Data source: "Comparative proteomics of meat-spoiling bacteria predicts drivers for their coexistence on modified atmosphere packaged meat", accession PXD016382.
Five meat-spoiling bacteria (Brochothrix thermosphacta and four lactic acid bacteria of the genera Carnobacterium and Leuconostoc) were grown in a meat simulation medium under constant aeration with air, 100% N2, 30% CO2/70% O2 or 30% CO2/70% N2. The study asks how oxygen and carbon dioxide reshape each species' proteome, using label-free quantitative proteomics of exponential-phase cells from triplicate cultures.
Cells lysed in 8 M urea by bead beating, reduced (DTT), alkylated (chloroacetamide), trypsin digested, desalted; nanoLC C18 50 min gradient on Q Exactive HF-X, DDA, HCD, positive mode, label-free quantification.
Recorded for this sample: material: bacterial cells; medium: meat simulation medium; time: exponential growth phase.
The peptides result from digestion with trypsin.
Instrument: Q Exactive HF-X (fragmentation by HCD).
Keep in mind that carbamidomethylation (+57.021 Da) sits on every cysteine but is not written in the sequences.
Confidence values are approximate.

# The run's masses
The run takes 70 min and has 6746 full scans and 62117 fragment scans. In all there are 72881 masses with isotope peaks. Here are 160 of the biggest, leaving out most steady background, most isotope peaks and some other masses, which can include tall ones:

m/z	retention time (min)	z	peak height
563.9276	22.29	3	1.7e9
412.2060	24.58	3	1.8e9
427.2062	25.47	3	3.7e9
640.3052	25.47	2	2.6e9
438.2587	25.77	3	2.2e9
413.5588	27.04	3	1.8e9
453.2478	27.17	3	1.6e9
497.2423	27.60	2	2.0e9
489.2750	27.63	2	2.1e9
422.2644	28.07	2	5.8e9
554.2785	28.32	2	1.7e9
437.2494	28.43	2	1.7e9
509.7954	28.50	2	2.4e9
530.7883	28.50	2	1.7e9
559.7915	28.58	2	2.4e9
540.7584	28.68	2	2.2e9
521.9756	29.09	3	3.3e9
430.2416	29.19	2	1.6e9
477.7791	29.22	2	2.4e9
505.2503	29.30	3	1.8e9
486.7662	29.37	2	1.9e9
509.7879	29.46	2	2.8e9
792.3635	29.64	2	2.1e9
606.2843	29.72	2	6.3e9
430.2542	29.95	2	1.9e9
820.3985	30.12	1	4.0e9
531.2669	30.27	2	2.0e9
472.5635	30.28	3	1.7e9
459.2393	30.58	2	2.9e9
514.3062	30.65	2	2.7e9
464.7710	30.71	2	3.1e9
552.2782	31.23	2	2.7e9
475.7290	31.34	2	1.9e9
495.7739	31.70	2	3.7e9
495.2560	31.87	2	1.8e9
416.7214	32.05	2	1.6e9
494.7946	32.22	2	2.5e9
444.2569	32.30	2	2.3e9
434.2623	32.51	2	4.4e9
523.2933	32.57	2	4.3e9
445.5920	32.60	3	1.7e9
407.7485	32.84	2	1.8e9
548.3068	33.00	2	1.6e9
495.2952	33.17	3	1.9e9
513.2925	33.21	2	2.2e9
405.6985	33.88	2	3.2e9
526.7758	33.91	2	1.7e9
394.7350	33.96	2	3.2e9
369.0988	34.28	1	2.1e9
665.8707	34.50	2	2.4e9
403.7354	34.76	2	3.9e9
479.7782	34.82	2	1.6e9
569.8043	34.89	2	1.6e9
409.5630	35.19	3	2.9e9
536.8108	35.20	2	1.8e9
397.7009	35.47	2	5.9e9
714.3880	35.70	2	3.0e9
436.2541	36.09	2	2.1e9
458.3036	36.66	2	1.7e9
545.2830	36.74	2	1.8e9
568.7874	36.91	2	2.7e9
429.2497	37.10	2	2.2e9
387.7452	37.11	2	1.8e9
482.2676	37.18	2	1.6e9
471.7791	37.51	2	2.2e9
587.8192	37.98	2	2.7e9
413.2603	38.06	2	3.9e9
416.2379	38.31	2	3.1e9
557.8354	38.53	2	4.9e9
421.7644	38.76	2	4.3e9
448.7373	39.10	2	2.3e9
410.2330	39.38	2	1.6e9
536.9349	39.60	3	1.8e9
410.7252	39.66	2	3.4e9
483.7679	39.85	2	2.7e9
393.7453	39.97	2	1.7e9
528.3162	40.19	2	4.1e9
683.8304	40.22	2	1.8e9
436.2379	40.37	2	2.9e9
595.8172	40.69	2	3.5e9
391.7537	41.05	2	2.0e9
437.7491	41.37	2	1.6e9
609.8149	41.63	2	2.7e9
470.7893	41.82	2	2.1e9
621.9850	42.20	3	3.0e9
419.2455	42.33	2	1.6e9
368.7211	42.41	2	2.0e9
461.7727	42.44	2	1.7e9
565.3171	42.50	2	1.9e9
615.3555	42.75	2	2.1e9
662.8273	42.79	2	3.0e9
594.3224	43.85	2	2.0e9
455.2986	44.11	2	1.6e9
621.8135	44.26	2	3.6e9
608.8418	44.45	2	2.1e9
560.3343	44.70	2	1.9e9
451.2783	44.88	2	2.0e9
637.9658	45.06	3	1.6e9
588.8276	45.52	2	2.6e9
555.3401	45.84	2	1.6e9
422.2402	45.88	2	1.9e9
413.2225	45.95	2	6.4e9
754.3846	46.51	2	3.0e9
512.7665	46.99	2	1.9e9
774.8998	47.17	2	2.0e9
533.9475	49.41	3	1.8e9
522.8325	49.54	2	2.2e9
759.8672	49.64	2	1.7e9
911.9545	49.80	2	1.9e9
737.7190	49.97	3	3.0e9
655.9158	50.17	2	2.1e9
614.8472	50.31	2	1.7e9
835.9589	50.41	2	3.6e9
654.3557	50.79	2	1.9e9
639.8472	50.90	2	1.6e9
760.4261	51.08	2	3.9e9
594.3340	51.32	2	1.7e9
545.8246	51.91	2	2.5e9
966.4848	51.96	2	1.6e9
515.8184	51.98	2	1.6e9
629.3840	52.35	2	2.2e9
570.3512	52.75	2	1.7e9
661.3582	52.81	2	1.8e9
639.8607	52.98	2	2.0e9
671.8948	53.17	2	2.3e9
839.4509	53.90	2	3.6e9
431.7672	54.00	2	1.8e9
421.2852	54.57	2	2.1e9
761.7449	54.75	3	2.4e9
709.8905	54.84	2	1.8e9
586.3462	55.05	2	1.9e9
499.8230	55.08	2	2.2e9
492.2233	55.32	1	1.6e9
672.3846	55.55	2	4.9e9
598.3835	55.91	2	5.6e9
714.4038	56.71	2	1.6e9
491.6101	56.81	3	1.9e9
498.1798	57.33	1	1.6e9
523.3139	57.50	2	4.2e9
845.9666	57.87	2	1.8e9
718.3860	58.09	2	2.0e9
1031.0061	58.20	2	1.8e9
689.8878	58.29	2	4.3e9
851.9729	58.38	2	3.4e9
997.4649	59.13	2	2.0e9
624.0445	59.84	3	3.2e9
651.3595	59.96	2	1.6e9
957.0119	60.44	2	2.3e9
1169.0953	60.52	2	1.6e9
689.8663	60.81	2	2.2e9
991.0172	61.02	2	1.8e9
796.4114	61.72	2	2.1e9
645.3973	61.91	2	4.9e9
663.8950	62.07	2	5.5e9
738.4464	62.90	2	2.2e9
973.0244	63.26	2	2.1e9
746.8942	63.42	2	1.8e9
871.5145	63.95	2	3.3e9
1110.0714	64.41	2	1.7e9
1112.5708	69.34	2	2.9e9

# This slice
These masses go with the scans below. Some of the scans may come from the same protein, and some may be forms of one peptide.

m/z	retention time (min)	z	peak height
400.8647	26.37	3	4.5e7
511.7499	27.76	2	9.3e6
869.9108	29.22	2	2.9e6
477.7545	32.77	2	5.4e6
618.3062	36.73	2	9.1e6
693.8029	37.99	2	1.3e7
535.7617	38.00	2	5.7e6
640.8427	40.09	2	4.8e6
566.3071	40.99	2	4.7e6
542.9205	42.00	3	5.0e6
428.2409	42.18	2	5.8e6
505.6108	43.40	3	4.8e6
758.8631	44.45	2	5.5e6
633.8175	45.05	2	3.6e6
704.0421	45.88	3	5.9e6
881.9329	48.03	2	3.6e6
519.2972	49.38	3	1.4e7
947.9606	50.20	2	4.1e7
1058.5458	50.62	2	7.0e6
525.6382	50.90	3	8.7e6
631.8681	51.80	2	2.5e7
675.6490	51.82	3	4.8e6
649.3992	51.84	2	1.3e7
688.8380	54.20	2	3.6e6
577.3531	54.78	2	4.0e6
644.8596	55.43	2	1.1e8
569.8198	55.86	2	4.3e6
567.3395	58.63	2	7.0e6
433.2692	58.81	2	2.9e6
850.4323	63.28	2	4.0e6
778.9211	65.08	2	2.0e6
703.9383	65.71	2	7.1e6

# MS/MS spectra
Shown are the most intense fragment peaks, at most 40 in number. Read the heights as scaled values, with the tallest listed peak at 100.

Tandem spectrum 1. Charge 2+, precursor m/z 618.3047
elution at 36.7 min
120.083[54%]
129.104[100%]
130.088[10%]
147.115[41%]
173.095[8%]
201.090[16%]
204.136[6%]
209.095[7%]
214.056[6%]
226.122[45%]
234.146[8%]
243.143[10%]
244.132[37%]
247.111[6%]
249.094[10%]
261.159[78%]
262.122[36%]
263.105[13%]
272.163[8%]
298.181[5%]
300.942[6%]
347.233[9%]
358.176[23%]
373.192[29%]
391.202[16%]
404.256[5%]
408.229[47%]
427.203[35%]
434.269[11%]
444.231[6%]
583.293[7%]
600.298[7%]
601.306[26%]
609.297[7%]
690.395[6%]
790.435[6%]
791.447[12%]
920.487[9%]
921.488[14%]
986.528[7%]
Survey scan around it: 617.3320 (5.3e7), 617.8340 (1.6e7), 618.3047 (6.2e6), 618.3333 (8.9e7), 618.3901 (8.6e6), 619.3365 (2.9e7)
Peak assignments: 147.12 y1, 130.09 y1-NH3, 609.30 precursor-H2O^2+
Hits:
1. QYDEDEPVLK	35%
2. none of these	65%
Source protein: Spermidine/putrescine import ATP-binding protein PotA (potA, A0A2R8A302), if the peptide is right

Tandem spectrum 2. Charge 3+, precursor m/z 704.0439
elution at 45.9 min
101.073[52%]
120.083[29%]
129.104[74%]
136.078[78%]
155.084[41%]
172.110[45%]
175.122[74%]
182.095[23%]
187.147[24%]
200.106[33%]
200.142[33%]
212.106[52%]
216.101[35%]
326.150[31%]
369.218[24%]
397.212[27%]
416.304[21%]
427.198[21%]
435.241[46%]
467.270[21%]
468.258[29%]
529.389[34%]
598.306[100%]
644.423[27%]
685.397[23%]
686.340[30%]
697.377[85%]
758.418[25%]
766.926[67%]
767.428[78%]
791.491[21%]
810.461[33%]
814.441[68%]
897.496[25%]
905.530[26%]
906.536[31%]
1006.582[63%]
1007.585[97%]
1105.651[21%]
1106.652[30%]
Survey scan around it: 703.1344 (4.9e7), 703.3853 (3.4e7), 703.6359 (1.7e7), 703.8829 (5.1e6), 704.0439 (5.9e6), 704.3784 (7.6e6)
Peak assignments: 175.12 y1, 435.24 y3, 598.31 y4, 697.38 y5, 810.46 y6, 897.50 y7, 685.40 b6, 814.44 b7, 467.27 b4-H2O, 101.07 immonium Q, 136.08 immonium Y
Hits:
1. KLDQSLEPTNSSLVYPYR	90%
Source protein: ATP-dependent helicase/deoxyribonuclease subunit B (addB, A0A7Z8G3S2)
Probably co-isolated: QATIAKPTYSSQPNNTVTNFDILKR [z=4] - 200.11 b2, 416.30 y3, 529.39 y4, 791.49 y6, 905.53 y7, 1006.58 y8, 1105.65 y9

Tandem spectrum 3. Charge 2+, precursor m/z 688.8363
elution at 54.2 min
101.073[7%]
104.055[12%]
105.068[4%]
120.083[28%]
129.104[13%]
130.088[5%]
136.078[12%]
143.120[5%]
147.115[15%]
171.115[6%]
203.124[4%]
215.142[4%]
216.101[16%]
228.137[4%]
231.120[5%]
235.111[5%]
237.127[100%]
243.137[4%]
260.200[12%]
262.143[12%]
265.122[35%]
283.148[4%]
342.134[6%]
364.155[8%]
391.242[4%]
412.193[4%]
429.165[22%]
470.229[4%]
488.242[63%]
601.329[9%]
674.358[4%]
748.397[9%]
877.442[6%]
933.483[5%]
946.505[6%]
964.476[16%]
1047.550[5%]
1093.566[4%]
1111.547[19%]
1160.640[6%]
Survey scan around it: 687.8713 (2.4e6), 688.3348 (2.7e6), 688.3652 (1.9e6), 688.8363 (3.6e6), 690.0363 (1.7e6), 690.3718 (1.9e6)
Peak assignments: 147.12 y1, 262.14 y2, 488.24 y4, 601.33 y5, 748.40 y6, 877.44 y7, 964.48 y8, 1111.55 y9, 265.12 b2, 412.19 b3, 129.10 y1-H2O, 130.09 y1-NH3, 470.23 y4-H2O, 237.13 a2, 235.11 internal FS, 342.13 internal PED, 364.16 internal FSE, 120.08 immonium F, 136.08 immonium Y
Hits:
1. TYFSEFLPEDK as its M+1 isotope	99%
Source protein: ATP-dependent helicase/deoxyribonuclease subunit B (addB, A0A7Z8G3S2)

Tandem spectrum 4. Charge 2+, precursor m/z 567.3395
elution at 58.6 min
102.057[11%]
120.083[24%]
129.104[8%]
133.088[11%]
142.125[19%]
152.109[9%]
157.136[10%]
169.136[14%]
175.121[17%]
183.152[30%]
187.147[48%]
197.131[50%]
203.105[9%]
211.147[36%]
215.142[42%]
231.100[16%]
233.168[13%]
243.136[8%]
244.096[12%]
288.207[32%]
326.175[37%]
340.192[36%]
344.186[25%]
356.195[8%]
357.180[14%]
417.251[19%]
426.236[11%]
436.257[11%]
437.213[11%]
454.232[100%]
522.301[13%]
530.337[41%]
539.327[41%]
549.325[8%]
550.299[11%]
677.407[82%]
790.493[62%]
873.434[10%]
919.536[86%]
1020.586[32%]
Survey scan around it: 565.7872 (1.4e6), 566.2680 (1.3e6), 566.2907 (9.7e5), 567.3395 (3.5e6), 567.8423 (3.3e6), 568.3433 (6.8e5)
Peak assignments: 175.12 y1, 288.21 y2, 417.25 y3, 530.34 y4, 677.41 y5, 790.49 y6, 919.54 y7, 1020.59 y8, 215.14 b2, 344.19 b3, 197.13 b2-H2O, 326.18 b3-H2O, 187.15 a2, 203.11 internal TE-CO, 231.10 internal TE, 243.14 internal EL, 102.06 immonium E, 120.08 immonium F
Hits:
1. LTELFLELR	99%
Source protein: ATP-dependent helicase/deoxyribonuclease subunit B (addB, A0A7Z8G3S2)

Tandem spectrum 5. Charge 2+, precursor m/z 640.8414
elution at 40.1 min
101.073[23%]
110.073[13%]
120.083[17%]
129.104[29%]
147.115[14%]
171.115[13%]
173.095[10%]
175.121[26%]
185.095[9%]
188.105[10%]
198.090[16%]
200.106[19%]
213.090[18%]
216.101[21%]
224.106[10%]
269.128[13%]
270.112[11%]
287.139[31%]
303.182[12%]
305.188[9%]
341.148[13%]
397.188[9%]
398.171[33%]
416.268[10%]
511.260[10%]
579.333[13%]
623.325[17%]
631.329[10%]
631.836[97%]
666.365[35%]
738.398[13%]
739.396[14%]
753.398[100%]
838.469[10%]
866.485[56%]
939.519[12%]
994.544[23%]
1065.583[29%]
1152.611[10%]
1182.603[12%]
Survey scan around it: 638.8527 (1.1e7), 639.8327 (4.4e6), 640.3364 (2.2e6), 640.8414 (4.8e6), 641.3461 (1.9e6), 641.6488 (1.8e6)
Peak assignments: 175.12 y1, 303.18 y2, 416.27 y3, 579.33 y4, 666.37 y5, 753.40 y6, 866.49 y7, 994.54 y8, 1065.58 y9, 1152.61 y10, 216.10 b2, 287.14 b3, 198.09 b2-H2O, 269.13 b3-H2O, 270.11 b3-NH3, 397.19 b4-H2O, 398.17 b4-NH3, 511.26 b5-NH3, 101.07 a1, 188.11 a2, 631.84 precursor-H2O^2+, 200.11 internal AQ
Hits:
1. QSAQLSSYIQR	99%
Source protein: ATP-dependent helicase/deoxyribonuclease subunit B (addB, A0A7Z8G3S2)

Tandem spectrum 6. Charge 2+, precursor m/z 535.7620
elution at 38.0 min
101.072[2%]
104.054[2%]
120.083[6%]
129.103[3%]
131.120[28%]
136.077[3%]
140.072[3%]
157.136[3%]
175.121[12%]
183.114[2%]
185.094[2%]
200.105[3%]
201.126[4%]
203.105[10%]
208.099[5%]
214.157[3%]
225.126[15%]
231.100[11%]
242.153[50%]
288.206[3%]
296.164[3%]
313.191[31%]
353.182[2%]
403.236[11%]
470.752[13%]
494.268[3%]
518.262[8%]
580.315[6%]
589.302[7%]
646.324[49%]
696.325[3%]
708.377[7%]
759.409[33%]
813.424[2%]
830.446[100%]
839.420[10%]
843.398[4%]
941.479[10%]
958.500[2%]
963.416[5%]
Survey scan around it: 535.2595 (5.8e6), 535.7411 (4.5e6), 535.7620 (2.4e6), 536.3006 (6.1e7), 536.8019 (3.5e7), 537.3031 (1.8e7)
Peak assignments: 175.12 y1, 288.21 y2, 580.32 y4, 708.38 y5, 839.42 y6, 231.10 b2, 203.11 a2, 101.07 immonium Q, 104.05 immonium M, 136.08 immonium Y
Hits:
1. TEMQYELR as its M+1 isotope	80%
2. none of these	20%
Source protein: Spermidine/putrescine import ATP-binding protein PotA (potA, A0A2R8A302), if the peptide is right

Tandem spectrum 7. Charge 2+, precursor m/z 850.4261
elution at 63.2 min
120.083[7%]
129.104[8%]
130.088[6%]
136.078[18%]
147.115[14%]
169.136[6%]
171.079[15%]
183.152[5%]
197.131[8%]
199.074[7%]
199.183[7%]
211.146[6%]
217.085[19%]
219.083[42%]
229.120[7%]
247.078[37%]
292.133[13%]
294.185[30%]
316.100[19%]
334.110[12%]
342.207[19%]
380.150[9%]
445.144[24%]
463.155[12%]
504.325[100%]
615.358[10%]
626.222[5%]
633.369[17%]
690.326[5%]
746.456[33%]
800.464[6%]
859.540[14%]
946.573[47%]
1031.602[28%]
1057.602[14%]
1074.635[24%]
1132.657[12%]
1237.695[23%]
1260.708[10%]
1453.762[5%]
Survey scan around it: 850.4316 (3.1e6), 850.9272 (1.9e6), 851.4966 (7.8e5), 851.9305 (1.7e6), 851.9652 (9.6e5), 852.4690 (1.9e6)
Peak assignments: 147.12 y1, 294.19 y2, 504.33 y4, 633.37 y5, 746.46 y6, 859.54 y7, 946.57 y8, 1074.64 y9, 1237.70 y10, 247.08 b2, 334.11 b3, 463.16 b4, 626.22 b5, 129.10 y1-H2O, 130.09 y1-NH3, 615.36 y5-H2O, 1057.60 y9-NH3, 316.10 b3-H2O, 445.14 b4-H2O, 219.08 a2, 183.15 internal PI-CO, 199.07 internal SE-H2O, 211.15 internal PI, 217.09 internal SE, 292.13 internal YQ, 380.15 internal SEY, 120.08 immonium F, 136.08 immonium Y
Hits:
1. DMSEYQSILEPIFK	99%
Source protein: ATP-dependent helicase/deoxyribonuclease subunit B (addB, A0A7Z8G3S2)
Probably co-isolated: LLDVQTPELTIVFGR [z=2] - 342.21 b3, 1031.60 y9, 1132.66 y10, 1260.71 y11

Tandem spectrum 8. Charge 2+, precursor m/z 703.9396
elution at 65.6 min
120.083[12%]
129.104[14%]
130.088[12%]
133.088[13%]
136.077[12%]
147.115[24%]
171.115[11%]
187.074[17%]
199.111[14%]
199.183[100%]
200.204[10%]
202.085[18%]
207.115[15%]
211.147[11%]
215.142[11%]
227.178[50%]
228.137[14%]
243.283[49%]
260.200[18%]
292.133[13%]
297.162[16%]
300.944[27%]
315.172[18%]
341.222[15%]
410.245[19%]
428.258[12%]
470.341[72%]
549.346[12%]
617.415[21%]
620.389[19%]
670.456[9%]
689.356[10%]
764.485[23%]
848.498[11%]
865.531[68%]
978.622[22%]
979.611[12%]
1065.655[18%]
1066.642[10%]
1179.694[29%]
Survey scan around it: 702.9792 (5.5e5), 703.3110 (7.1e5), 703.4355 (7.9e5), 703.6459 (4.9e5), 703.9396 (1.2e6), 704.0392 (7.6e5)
Peak assignments: 147.12 y1, 260.20 y2, 470.34 y4, 617.42 y5, 764.49 y6, 865.53 y7, 978.62 y8, 1065.66 y9, 1179.69 y10, 227.18 b2, 341.22 b3, 428.26 b4, 129.10 y1-H2O, 130.09 y1-NH3, 848.50 y7-NH3, 410.25 b4-H2O, 199.18 a2, 202.09 internal NS, 211.15 internal PI, 215.14 internal LT, 228.14 internal LN, 297.16 internal LNS-H2O, 315.17 internal LNS, 120.08 immonium F
Hits:
1. LLNSLTFFPIIK as its M+1 isotope	99%
Source protein: CvpA family protein (MX635_11830, A0AAW8RG60)

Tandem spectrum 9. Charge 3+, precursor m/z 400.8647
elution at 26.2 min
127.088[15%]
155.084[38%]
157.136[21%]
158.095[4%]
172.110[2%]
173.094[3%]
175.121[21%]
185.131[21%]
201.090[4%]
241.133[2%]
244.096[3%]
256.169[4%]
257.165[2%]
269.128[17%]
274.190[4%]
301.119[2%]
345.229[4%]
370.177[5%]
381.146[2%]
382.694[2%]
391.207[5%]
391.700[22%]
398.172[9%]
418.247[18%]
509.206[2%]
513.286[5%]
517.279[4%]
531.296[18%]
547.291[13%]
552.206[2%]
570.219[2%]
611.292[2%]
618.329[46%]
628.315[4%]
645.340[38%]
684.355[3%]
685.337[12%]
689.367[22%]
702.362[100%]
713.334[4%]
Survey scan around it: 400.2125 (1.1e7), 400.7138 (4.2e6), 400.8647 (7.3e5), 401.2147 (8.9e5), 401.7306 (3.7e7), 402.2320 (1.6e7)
Peak assignments: 618.33 y6, 689.37 y7, 398.17 b3, 370.18 a3
Hits:
1. SFYGGAGNAQTK	90%
Source protein: Ethanolamine carboxysome structural protein, BMC family (eutL, A0A1D2L255, Brochothrix thermosphacta)

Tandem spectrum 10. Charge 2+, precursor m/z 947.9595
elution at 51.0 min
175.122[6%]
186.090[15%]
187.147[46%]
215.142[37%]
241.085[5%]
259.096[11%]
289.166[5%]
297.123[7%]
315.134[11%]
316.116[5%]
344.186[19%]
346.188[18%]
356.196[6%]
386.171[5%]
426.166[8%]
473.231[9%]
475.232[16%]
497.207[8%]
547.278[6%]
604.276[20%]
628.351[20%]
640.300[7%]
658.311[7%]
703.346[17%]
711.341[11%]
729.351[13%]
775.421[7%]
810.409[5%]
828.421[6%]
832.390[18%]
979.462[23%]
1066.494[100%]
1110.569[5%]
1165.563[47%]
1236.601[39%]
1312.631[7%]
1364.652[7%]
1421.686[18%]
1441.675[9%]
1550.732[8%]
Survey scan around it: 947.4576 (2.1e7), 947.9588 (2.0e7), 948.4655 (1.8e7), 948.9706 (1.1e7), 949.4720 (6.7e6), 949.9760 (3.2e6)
Peak assignments: none made
Hits: unknown

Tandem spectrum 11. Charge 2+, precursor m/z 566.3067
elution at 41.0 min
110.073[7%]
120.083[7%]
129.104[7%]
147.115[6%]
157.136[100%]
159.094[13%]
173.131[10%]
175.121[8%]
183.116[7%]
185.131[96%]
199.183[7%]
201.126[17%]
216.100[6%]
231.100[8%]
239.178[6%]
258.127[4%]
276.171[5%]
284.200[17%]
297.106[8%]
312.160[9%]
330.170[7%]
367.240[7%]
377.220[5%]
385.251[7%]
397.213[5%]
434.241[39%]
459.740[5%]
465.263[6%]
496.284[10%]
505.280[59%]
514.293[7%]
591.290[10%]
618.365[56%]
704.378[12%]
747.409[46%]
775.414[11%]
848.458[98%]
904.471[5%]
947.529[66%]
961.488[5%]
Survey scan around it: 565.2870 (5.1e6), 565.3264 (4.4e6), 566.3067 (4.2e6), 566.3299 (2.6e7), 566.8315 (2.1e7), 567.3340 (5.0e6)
Peak assignments: 175.12 y1, 591.29 y5, 704.38 y6, 775.41 y7, 961.49 y8, 159.09 immonium W
Hits:
1. VAWALSNQSR	90%
Source protein: ATP-dependent helicase/deoxyribonuclease subunit B (addB, A0A7Z8G3S2)
Probably co-isolated: AIVTEIAGTTR [z=2] - 185.13 b2, 276.17 y2, 284.20 b3, 377.22 y3, 385.25 b4, 434.24 y4, 505.28 y5, 514.29 b5, 618.37 y6, 747.41 y7, 848.46 y8, 947.53 y9

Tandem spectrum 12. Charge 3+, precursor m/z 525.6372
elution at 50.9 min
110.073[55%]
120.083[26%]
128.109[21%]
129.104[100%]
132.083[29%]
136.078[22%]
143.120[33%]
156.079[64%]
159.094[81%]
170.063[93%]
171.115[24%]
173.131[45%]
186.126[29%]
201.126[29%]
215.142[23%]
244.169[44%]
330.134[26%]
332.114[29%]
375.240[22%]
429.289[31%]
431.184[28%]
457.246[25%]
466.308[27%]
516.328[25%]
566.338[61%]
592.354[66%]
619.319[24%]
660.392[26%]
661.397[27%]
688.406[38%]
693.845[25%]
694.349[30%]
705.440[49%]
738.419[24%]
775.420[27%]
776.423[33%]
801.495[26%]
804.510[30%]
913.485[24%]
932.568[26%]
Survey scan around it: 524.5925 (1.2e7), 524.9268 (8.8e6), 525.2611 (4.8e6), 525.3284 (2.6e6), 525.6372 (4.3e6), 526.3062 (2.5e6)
Peak assignments: 244.17 y2, 429.29 y4, 592.35 y5, 705.44 y6, 804.51 y7, 932.57 y8, 738.42 y13^2+, 201.13 b2, 431.18 b4, 129.10 y1-H2O, 688.41 y6-NH3, 173.13 a2, 330.13 internal DDV, 332.11 internal TDD, 136.08 immonium Y
Hits:
1. VTDDVLQVIYGKPK	99%
Source protein: ATP-dependent helicase/deoxyribonuclease subunit B (addB, A0A7Z8G3S2)

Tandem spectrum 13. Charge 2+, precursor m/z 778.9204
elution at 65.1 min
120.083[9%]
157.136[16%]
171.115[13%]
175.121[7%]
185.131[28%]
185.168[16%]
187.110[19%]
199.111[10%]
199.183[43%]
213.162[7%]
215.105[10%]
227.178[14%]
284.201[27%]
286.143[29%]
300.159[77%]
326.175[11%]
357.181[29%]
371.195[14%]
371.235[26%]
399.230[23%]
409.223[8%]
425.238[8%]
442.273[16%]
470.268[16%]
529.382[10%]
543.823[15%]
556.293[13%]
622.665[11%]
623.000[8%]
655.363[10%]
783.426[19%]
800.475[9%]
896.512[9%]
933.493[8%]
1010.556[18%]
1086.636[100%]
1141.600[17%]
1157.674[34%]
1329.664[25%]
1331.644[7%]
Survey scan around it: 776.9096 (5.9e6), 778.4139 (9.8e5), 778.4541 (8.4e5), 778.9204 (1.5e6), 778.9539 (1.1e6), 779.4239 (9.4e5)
Peak assignments: 175.12 y1, 409.22 y3, 556.29 y4, 655.36 y5, 783.43 y6, 896.51 y7, 1010.56 y8, 1141.60 y9, 1329.66 y11, 227.18 b2, 284.20 b3, 199.18 a2, 120.08 immonium F
Hits:
1. LIGMMNLQVFSFR as its M+1 isotope	99%
Source protein: ATP-dependent helicase/deoxyribonuclease subunit B (addB, A0A7Z8G3S2)

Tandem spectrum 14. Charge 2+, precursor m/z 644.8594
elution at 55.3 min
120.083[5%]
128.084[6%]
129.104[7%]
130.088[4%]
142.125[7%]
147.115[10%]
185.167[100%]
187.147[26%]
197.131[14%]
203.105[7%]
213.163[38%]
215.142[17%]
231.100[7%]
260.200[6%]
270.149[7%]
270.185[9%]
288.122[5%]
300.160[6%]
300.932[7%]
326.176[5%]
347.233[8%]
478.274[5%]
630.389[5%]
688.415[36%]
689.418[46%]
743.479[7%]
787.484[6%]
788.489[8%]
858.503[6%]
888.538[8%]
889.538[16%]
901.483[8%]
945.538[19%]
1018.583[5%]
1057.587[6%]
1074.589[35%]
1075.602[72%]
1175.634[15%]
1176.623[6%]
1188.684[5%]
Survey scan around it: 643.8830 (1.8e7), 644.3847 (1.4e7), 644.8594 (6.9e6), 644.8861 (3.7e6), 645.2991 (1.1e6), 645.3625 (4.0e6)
Peak assignments: 147.12 y1, 260.20 y2, 630.39 y5, 743.48 y6, 858.50 y7, 945.54 y8, 1074.59 y9, 1175.63 y10, 215.14 b2, 129.10 y1-H2O, 130.09 y1-NH3, 197.13 b2-H2O, 326.18 b3-H2O, 187.15 a2
Hits:
1. ITESDLQELLK	90%
Source protein: ATP-dependent helicase/deoxyribonuclease subunit B (addB, A0A7Z8G3S2)
Probably co-isolated: VLGETVPLMSLK [z=2] - 213.16 b2, 270.19 b3, 347.23 y3, 478.27 y4, 688.42 y6, 787.48 y7, 888.54 y8

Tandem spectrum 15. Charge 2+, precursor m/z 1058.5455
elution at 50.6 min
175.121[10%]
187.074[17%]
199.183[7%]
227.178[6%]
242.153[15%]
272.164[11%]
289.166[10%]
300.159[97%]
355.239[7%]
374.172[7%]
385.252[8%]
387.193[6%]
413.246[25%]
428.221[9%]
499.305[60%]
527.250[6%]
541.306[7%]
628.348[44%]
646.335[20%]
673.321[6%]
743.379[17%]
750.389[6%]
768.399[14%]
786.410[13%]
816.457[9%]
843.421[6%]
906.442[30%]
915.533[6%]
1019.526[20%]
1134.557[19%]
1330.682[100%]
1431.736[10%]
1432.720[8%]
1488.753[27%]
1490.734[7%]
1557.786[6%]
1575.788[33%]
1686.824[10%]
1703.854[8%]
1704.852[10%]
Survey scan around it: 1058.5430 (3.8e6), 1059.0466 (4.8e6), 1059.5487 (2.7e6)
Peak assignments: 175.12 y1, 289.17 y2, 499.31 y4, 628.35 y5, 743.38 y6, 906.44 y7, 1019.53 y8, 1134.56 y9, 1330.68 y11, 1431.74 y12, 1488.75 y13, 1575.79 y14, 1703.85 y15, 187.07 b2, 300.16 b3, 413.25 b4, 541.31 b5, 786.41 b8, 1557.79 y14-H2O, 1686.82 y15-NH3, 843.42 y15-H2O^2+, 768.40 b8-H2O, 272.16 a3, 385.25 a4, 199.18 internal II-CO, 227.18 internal II, 242.15 internal IQ, 355.24 internal IIQ, 374.17 internal QSGT, 1704.85 y15 isotope
Hits:
1. GEIIQSGTPVDIYDEPINR	99%
Source protein: Spermidine/putrescine import ATP-binding protein PotA (potA, A0A2R8A302)

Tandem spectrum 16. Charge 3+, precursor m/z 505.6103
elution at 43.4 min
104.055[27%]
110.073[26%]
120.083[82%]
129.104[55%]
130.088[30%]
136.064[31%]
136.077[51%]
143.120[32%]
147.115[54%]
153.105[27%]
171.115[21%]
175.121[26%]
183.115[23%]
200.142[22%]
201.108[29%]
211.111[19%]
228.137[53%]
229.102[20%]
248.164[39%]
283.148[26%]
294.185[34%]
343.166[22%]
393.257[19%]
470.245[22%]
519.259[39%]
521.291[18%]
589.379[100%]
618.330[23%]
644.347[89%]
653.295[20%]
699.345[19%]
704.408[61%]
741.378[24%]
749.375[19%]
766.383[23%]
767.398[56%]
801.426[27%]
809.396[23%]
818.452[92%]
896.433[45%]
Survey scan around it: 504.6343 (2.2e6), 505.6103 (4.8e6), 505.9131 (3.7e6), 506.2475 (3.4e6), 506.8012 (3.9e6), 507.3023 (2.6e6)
Peak assignments: 147.12 y1, 248.16 y2, 767.40 y7, 644.35 y12^2+, 228.14 b3, 129.10 y1-H2O, 130.09 y1-NH3, 200.14 a3, 110.07 immonium H, 120.08 immonium F
Hits:
1. GGIGLNHVAFATETK	90%
Source protein: VOC family protein (MX635_09985, A0AAW8RAN3)
Probably co-isolated: SEHADILMVDTAGR [z=3] - 175.12 y1, 519.26 y5, 618.33 y6, 653.30 b6, 749.38 y7, 766.38 b7

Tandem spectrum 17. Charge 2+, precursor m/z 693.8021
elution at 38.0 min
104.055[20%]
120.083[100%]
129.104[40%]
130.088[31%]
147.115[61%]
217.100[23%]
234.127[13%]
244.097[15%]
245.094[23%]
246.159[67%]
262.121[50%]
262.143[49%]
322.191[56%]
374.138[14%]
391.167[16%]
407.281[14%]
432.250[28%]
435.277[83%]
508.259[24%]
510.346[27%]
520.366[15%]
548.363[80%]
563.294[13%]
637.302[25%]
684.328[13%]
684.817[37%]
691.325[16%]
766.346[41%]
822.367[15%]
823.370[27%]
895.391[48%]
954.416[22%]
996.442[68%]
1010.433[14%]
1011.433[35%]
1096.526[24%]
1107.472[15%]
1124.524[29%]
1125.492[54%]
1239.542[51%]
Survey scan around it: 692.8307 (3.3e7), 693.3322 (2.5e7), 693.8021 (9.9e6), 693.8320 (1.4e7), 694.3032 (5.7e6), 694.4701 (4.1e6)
Peak assignments: 246.16 y2, 508.26 y4, 637.30 y5, 766.35 y6, 895.39 y7, 996.44 y8, 1125.49 y9, 262.12 b2, 391.17 b3, 1107.47 y9-H2O, 245.09 b2-NH3, 374.14 b3-NH3, 234.13 a2, 244.10 internal NE, 120.08 immonium F
Hits:
1. FNETEEEFDAR	99%
Source protein: Spermidine/putrescine import ATP-binding protein PotA (potA, A0A2R8A302)
Probably co-isolated: RNEQYMMGLDK [z=2] - 147.12 y1, 262.14 y2, 432.25 y4, 563.29 y5, 691.33 b5, 822.37 b6, 1010.43 b8

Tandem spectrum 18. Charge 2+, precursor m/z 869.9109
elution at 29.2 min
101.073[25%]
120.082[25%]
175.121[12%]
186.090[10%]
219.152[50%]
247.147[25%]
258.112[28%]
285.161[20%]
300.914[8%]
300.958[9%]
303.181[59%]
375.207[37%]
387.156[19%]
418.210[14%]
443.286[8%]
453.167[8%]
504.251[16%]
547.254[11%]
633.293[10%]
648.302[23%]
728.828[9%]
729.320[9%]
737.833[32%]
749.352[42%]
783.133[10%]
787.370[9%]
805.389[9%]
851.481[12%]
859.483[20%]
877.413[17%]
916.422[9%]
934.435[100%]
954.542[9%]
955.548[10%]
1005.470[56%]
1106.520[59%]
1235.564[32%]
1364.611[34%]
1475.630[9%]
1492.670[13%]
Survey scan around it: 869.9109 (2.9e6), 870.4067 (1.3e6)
Peak assignments: 175.12 y1, 303.18 y2, 418.21 y3, 547.25 y4, 648.30 y5, 749.35 y6, 877.41 y7, 934.44 y8, 1005.47 y9, 1106.52 y10, 1235.56 y11, 1364.61 y12, 1492.67 y13, 247.15 b2, 375.21 b3, 504.25 b4, 633.29 b5, 805.39 b7, 916.42 y8-H2O, 1475.63 y13-NH3, 737.83 y13-H2O^2+, 787.37 b7-H2O, 219.15 a2, 186.09 internal GQ, 258.11 internal QE, 387.16 internal QEE, 101.07 immonium Q, 120.08 immonium F
Hits:
1. FVQEETAGQTTEDQR	99%
Source protein: ATP-dependent helicase/deoxyribonuclease subunit B (addB, A0A7Z8G3S2)

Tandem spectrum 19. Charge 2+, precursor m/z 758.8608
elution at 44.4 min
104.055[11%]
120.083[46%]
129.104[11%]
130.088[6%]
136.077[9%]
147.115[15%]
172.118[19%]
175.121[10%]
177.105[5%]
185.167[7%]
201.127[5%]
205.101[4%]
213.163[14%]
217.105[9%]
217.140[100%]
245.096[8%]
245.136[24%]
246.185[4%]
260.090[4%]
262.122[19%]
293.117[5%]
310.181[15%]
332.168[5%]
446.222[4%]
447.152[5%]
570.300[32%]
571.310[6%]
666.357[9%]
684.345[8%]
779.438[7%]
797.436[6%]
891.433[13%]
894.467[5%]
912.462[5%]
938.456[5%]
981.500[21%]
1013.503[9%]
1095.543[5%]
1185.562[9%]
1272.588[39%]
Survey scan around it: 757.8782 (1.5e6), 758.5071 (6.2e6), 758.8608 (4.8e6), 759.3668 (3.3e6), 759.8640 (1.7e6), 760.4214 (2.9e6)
Peak assignments: 147.12 y1, 310.18 y2, 570.30 y4, 684.35 y5, 797.44 y6, 912.46 y7, 1013.50 y8, 1185.56 y10, 1272.59 y11, 245.14 b2, 332.17 b3, 129.10 y1-H2O, 130.09 y1-NH3, 217.14 a2, 201.13 internal IS, 260.09 internal SGD, 104.06 immonium M, 136.08 immonium Y
Hits:
1. MISGDTDLNPYYK	99%
Source protein: ATP-dependent helicase/deoxyribonuclease subunit B (addB, A0A7Z8G3S2)

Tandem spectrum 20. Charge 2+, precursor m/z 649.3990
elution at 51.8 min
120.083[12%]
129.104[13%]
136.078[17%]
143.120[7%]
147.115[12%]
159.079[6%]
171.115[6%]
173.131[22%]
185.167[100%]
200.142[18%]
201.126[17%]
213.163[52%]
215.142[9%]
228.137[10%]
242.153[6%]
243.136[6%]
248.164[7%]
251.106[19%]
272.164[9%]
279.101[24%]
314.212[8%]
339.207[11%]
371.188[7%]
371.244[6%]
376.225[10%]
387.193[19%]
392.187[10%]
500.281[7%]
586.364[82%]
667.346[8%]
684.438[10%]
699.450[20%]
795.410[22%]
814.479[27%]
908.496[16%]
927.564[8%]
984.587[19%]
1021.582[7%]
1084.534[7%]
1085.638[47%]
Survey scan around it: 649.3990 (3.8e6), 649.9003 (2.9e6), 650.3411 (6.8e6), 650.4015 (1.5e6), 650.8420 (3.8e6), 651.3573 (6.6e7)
Peak assignments: 147.12 y1, 248.16 y2, 376.23 y3, 586.36 y5, 699.45 y6, 814.48 y7, 927.56 y8, 984.59 y9, 1085.64 y10, 213.16 b2, 314.21 b3, 129.10 y1-H2O, 185.17 a2, 143.12 internal GL-CO, 159.08 internal TG, 171.12 internal GL, 173.13 internal VT-CO, 201.13 internal VT, 242.15 internal IQ, 272.16 internal TGL, 339.21 internal PIQ, 387.19 internal TGLD
Hits:
1. IVTGLDIPIQTK	99%
Source protein: ATP-dependent helicase/deoxyribonuclease subunit B (addB, A0A7Z8G3S2)
Probably co-isolated: DYLIQEYSLR [z=2] - 279.10 b2, 392.19 b3, 667.35 y5, 795.41 y6, 908.50 y7, 1021.58 y8

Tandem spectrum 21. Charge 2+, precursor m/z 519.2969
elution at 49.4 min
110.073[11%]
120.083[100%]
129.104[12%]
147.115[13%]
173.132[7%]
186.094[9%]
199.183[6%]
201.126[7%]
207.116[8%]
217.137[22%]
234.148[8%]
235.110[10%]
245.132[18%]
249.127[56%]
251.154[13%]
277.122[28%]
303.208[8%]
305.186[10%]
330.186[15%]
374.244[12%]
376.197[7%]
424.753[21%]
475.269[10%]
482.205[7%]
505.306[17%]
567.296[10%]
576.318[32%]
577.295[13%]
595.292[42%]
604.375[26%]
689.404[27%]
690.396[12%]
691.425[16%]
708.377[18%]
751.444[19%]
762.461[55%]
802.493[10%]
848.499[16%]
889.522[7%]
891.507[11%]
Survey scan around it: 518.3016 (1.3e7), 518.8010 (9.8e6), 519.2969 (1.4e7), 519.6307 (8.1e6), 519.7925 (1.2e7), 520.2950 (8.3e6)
Peak assignments: 376.20 y3, 475.27 y4, 576.32 y5, 689.40 y6, 802.49 y7, 889.52 y8, 235.11 b2, 330.19 b3-H2O, 207.12 a2, 120.08 immonium F
Hits:
1. FSILTVSNR as its M+1 isotope	90%
Source protein: ATP-dependent helicase/deoxyribonuclease subunit B (addB, A0A7Z8G3S2)

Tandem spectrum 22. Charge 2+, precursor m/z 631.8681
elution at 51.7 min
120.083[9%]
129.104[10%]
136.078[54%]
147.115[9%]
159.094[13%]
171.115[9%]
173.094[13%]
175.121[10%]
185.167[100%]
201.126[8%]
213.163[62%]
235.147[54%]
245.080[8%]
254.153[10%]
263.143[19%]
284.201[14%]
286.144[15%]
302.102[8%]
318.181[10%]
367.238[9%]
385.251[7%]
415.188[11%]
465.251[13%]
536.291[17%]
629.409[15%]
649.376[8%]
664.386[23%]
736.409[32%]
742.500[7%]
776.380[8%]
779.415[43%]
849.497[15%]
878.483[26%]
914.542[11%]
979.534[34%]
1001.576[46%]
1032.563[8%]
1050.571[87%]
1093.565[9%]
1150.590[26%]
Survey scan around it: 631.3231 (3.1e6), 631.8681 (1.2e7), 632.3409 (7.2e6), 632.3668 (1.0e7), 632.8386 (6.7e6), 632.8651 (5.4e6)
Peak assignments: 175.12 y1, 664.39 y5, 779.42 y6, 878.48 y7, 979.53 y8, 1050.57 y9, 213.16 b2, 284.20 b3, 385.25 b4, 1032.56 y9-H2O, 367.24 b4-H2O, 185.17 a2, 171.12 internal VA, 173.09 internal AT, 201.13 internal TV, 120.08 immonium F
Hits:
1. LVATVDTQLFR	99%
Source protein: Spermidine/putrescine import ATP-binding protein PotA (potA, A0A2R8A302)

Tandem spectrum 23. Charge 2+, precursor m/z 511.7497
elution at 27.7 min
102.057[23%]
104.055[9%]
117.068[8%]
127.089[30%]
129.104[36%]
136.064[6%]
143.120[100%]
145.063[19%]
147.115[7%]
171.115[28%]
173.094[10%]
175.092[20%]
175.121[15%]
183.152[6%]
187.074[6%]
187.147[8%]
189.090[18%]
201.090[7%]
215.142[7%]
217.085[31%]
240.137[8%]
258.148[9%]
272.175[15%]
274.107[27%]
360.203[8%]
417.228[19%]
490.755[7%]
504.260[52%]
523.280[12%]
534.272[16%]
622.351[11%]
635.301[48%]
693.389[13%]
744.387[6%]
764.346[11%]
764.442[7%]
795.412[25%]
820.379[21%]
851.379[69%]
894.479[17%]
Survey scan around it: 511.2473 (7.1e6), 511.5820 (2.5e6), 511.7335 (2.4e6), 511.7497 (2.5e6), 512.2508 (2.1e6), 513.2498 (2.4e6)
Peak assignments: 175.12 y1, 360.20 y3, 417.23 y4, 504.26 y5, 635.30 y6, 764.35 y7, 851.38 y8, 171.12 b2, 258.15 b3, 240.14 b3-H2O, 143.12 a2, 117.07 internal SG-CO, 145.06 internal SG, 189.09 internal SE-CO, 217.09 internal SE, 102.06 immonium E, 104.06 immonium M
Hits:
1. GISEMSGGQR as its M+1 isotope	99%
Source protein: Spermidine/putrescine import ATP-binding protein PotA (potA, A0A2R8A302)

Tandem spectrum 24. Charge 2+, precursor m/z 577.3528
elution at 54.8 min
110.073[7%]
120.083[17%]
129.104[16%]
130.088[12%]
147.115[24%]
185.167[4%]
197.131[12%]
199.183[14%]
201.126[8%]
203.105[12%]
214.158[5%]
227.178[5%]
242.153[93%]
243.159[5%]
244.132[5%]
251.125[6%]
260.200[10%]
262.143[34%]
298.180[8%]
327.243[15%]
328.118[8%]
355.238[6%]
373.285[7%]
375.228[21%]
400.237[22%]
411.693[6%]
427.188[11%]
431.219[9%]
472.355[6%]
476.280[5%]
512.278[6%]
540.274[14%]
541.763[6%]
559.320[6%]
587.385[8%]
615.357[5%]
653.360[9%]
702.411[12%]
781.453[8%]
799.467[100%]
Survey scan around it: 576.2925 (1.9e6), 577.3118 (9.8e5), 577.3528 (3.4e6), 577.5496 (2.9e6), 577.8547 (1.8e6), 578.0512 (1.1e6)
Peak assignments: none made
Hits: no reliable match

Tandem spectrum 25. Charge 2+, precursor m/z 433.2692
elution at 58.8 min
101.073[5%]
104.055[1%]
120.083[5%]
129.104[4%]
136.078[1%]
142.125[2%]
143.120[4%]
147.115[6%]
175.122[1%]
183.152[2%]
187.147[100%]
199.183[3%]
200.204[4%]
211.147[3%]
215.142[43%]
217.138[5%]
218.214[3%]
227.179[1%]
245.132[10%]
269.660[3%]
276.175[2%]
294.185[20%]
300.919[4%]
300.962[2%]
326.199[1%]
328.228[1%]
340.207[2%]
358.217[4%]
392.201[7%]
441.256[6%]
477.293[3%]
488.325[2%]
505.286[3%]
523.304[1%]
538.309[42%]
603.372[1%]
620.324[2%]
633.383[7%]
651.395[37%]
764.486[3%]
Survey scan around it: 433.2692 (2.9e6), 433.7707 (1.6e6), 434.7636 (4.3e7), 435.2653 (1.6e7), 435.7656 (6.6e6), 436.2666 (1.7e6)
Peak assignments: 147.12 y1, 294.19 y2, 441.26 y3, 538.31 y4, 269.66 y4^2+, 651.40 y5, 326.20 y5^2+, 764.49 y6, 215.14 b2, 328.23 b3, 129.10 y1-H2O, 276.18 y2-H2O, 187.15 a2, 183.15 internal LP-CO, 199.18 internal LL-CO, 211.15 internal LP, 217.14 internal PF-CO, 227.18 internal LL, 245.13 internal PF, 358.22 internal LPF, 392.20 internal PFF, 505.29 internal LPFF, 120.08 immonium F
Hits:
1. TLLPFFK	98%
Source protein: ATP-dependent helicase/deoxyribonuclease subunit B (addB, A0A7Z8G3S2)

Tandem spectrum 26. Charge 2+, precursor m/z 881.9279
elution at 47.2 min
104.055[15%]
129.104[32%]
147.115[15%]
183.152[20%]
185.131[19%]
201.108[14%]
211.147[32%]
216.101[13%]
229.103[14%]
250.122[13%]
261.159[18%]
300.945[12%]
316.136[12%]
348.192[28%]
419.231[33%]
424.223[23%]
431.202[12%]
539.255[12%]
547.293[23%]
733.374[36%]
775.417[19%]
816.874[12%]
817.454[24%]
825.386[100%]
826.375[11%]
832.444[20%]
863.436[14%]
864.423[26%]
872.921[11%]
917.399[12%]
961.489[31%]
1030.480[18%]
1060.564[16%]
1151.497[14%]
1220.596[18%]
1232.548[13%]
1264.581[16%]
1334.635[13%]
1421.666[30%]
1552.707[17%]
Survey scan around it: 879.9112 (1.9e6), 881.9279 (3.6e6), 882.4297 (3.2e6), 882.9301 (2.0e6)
Peak assignments: 147.12 y1, 261.16 y2, 348.19 y3, 419.23 y4, 547.29 y5, 733.37 y6, 832.44 y7, 961.49 y8, 1060.56 y9, 1220.60 y10, 1334.64 y11, 1421.67 y12, 1552.71 y13, 825.39 y14^2+, 211.15 b2, 1030.48 b9, 129.10 y1-H2O, 816.87 y14-NH3^2+, 183.15 a2, 872.92 precursor-H2O^2+, 201.11 internal PM-CO, 229.10 internal PM, 316.14 internal PMS, 104.06 immonium M
Hits:
1. IPMSNCVEVWQASNK	99%
Source protein: ATP-dependent helicase/deoxyribonuclease subunit B (addB, A0A7Z8G3S2)

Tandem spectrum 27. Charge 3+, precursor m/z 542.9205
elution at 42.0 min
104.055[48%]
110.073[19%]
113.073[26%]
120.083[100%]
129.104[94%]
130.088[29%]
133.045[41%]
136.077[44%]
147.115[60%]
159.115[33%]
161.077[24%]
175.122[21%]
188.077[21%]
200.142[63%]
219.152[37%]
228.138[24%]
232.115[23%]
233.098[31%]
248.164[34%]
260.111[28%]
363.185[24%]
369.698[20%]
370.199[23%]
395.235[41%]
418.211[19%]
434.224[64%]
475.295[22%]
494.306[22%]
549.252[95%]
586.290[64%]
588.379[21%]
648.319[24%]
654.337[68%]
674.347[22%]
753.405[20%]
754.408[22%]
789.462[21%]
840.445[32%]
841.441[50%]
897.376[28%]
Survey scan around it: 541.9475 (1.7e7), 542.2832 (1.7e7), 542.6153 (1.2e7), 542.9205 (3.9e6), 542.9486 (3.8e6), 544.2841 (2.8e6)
Peak assignments: 175.12 y1, 363.19 y3, 434.22 y4, 549.25 y5, 648.32 y6, 219.15 a2, 260.11 internal AGM, 104.06 immonium M, 110.07 immonium H, 120.08 immonium F, 133.05 immonium C(cam)
Hits:
1. FVGHTFECVDAGMR as its M+1 isotope	90%
Source protein: Spermidine/putrescine import ATP-binding protein PotA (potA, A0A2R8A302)

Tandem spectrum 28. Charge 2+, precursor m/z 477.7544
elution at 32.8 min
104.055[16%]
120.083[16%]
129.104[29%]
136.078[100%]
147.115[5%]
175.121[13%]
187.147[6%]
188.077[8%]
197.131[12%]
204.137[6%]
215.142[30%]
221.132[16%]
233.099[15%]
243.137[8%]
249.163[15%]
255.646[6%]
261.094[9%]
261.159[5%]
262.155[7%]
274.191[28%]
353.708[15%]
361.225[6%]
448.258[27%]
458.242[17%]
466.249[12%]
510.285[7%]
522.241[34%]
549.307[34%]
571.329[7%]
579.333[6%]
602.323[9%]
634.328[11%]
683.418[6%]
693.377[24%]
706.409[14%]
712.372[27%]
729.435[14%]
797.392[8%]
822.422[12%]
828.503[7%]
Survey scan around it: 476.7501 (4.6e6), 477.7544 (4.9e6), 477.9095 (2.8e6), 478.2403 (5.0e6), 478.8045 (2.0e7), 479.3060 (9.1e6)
Peak assignments: 175.12 y1, 262.16 y2, 361.23 y3, 448.26 y4, 549.31 y5, 712.37 y6, 243.14 b2, 215.14 a2, 136.08 immonium Y
Hits:
1. ELYTSVSR	99%
Source protein: ATP-dependent helicase/deoxyribonuclease subunit B (addB, A0A7Z8G3S2)

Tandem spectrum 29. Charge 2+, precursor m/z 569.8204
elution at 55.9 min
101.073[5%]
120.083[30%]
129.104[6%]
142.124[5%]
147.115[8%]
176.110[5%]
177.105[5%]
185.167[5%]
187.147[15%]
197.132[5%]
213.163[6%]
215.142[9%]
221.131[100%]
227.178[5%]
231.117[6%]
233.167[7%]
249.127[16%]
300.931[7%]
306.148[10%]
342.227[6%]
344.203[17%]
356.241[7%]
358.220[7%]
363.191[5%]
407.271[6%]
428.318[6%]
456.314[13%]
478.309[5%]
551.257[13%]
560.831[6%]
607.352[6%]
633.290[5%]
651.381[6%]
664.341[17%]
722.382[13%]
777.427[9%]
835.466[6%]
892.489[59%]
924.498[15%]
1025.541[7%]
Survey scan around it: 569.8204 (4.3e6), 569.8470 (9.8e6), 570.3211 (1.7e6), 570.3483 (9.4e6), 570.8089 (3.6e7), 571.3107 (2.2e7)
Peak assignments: 147.12 y1, 363.19 y3, 551.26 y5, 664.34 y6, 777.43 y7, 924.50 y8, 1025.54 y9, 215.14 b2, 129.10 y1-H2O, 197.13 b2-H2O, 344.20 b3-H2O, 187.15 a2, 120.08 immonium F
Hits:
1. ITFILGMTDK	99%
Source protein: ATP-dependent helicase/deoxyribonuclease subunit B (addB, A0A7Z8G3S2)
Probably co-isolated: TFGLDEAFLK [z=2] - 249.13 b2, 306.15 b3, 407.27 y3, 478.31 y4, 607.35 y5, 722.38 y6, 835.47 y7, 892.49 y8

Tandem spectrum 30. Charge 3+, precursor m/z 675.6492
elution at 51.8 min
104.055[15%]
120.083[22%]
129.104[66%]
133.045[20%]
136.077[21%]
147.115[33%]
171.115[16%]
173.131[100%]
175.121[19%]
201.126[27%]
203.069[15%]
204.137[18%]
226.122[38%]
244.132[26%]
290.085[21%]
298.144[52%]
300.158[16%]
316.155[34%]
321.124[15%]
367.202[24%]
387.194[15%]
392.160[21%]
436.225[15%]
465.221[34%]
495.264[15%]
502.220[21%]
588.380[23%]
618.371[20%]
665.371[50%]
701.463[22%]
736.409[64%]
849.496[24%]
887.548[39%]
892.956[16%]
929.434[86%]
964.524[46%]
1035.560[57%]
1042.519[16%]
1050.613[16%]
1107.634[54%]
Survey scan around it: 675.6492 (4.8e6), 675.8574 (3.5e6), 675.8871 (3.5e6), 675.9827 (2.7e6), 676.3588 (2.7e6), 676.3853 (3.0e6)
Peak assignments: 175.12 y1, 929.43 y7, 465.22 y7^2+, 1042.52 y8, 201.13 b2, 173.13 a2, 392.16 internal NNY, 104.06 immonium M, 120.08 immonium F, 133.05 immonium C(cam), 136.08 immonium Y
Hits:
1. SICEFDVMLPENNYHR as its M+1 isotope	80%
2. none of these	20%
Source protein: ATP-dependent helicase/deoxyribonuclease subunit B (addB, A0A7Z8G3S2), if the peptide is right

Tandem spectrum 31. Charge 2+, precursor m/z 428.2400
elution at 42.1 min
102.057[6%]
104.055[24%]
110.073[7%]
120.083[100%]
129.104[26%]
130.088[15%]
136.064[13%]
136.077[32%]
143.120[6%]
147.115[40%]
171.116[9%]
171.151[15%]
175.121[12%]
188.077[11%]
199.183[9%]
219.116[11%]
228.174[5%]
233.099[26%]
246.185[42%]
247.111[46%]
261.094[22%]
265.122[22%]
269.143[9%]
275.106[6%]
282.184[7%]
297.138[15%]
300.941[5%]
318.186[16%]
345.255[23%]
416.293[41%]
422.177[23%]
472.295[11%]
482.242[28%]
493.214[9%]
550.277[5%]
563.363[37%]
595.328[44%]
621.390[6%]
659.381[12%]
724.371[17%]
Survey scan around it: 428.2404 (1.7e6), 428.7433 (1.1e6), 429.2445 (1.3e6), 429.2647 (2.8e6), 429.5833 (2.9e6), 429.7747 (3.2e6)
Peak assignments: 147.12 y1, 246.19 y2, 345.26 y3, 416.29 y4, 563.36 y5, 282.18 y5^2+, 129.10 y1-H2O, 130.09 y1-NH3, 228.17 y2-H2O, 275.11 b2-H2O, 422.18 b3-H2O, 493.21 b4-H2O, 102.06 a1, 265.12 a2, 143.12 internal AV-CO, 171.12 internal AV, 219.12 internal FA, 318.19 internal FAV, 120.08 immonium F, 136.08 immonium Y
Hits:
1. EYFAVVK	99%
Source protein: Serine acetyltransferase (cysE, A0A2R7ZRL0)

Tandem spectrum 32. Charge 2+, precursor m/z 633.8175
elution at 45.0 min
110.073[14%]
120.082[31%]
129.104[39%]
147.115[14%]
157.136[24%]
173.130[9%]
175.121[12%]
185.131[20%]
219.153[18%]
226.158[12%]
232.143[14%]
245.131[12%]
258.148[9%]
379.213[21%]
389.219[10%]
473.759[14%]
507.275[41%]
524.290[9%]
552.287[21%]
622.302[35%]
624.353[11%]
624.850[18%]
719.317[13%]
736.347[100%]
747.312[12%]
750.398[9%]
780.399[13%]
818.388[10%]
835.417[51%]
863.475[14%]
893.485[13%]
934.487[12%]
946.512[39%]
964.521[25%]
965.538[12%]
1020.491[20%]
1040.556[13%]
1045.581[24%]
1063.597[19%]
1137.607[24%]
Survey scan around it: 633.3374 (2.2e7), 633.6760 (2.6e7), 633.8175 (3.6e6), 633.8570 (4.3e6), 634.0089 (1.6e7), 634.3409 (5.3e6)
Peak assignments: 175.12 y1, 1020.49 y9, 219.15 a2, 120.08 immonium F
Hits:
1. FVTNDEMAALR	60%
2. none of these	40%
Source protein: ATP-dependent helicase/deoxyribonuclease subunit B (addB, A0A7Z8G3S2), if the peptide is right

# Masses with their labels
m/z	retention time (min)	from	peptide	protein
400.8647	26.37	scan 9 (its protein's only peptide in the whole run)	SFYGGAGNAQTK	eutL (rests on one peptide)
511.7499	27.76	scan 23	GISEMSGGQR as its M+1 isotope	potA
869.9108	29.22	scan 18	FVQEETAGQTTEDQR	addB
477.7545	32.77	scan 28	ELYTSVSR	addB
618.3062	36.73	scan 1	QYDEDEPVLK (only a guess)	potA, if the peptide is right
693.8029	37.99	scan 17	FNETEEEFDAR	potA
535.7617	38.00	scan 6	TEMQYELR as its M+1 isotope (uncertain)	potA, if the peptide is right
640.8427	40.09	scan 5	QSAQLSSYIQR	addB
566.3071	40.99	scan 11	VAWALSNQSR	addB
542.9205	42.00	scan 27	FVGHTFECVDAGMR as its M+1 isotope	potA
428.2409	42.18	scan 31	EYFAVVK	cysE
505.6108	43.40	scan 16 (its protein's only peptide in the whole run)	GGIGLNHVAFATETK	VOC family protein (A0AAW8RAN3) (rests on one peptide)
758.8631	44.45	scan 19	MISGDTDLNPYYK	addB
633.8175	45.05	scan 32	FVTNDEMAALR (uncertain)	addB, if the peptide is right
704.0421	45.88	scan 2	KLDQSLEPTNSSLVYPYR	addB
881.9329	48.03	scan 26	IPMSNCVEVWQASNK	addB
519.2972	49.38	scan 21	FSILTVSNR as its M+1 isotope	addB
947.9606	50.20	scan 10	unassigned	-
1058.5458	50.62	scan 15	GEIIQSGTPVDIYDEPINR	potA
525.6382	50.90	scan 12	VTDDVLQVIYGKPK	addB
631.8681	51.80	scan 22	LVATVDTQLFR	potA
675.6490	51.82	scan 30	SICEFDVMLPENNYHR as its M+1 isotope (uncertain)	addB, if the peptide is right
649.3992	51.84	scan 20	IVTGLDIPIQTK	addB
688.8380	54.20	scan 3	TYFSEFLPEDK as its M+1 isotope	addB
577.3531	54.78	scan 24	unassigned	-
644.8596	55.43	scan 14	ITESDLQELLK	addB
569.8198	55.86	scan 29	ITFILGMTDK	addB
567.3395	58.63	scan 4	LTELFLELR	addB
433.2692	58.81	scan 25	TLLPFFK	addB
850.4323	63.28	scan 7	DMSEYQSILEPIFK	addB
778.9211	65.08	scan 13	LIGMMNLQVFSFR as its M+1 isotope	addB
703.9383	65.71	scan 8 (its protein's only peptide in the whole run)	LLNSLTFFPIIK as its M+1 isotope	CvpA family protein (A0AAW8RG60) (rests on one peptide)

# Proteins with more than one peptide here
- Scans 2, 3, 4, 5, 7, 11, 12, 13, 14, 18, 19, 20, 21, 25, 26, 28 and 29: 17 peptides of ATP-dependent helicase/deoxyribonuclease subunit B (addB, A0A7Z8G3S2). These scans cover residues 65-77, 131-139, 143-153, 320-334, 365-378, 484-498, 513-519, 632-641, 659-669, 709-731, 822-829, 894-916, 931-940, 1088-1105 and 1141-1153 of its 1204 residues. Scans 30 and 32 may belong here too.
- Scans 15, 17, 22, 23 and 27: 5 peptides of Spermidine/putrescine import ATP-binding protein PotA (potA, A0A2R8A302). These scans cover residues 134-143, 214-232, 256-269, 293-303 and 347-357 of its 364 residues. Scans 1 and 6 may belong here too.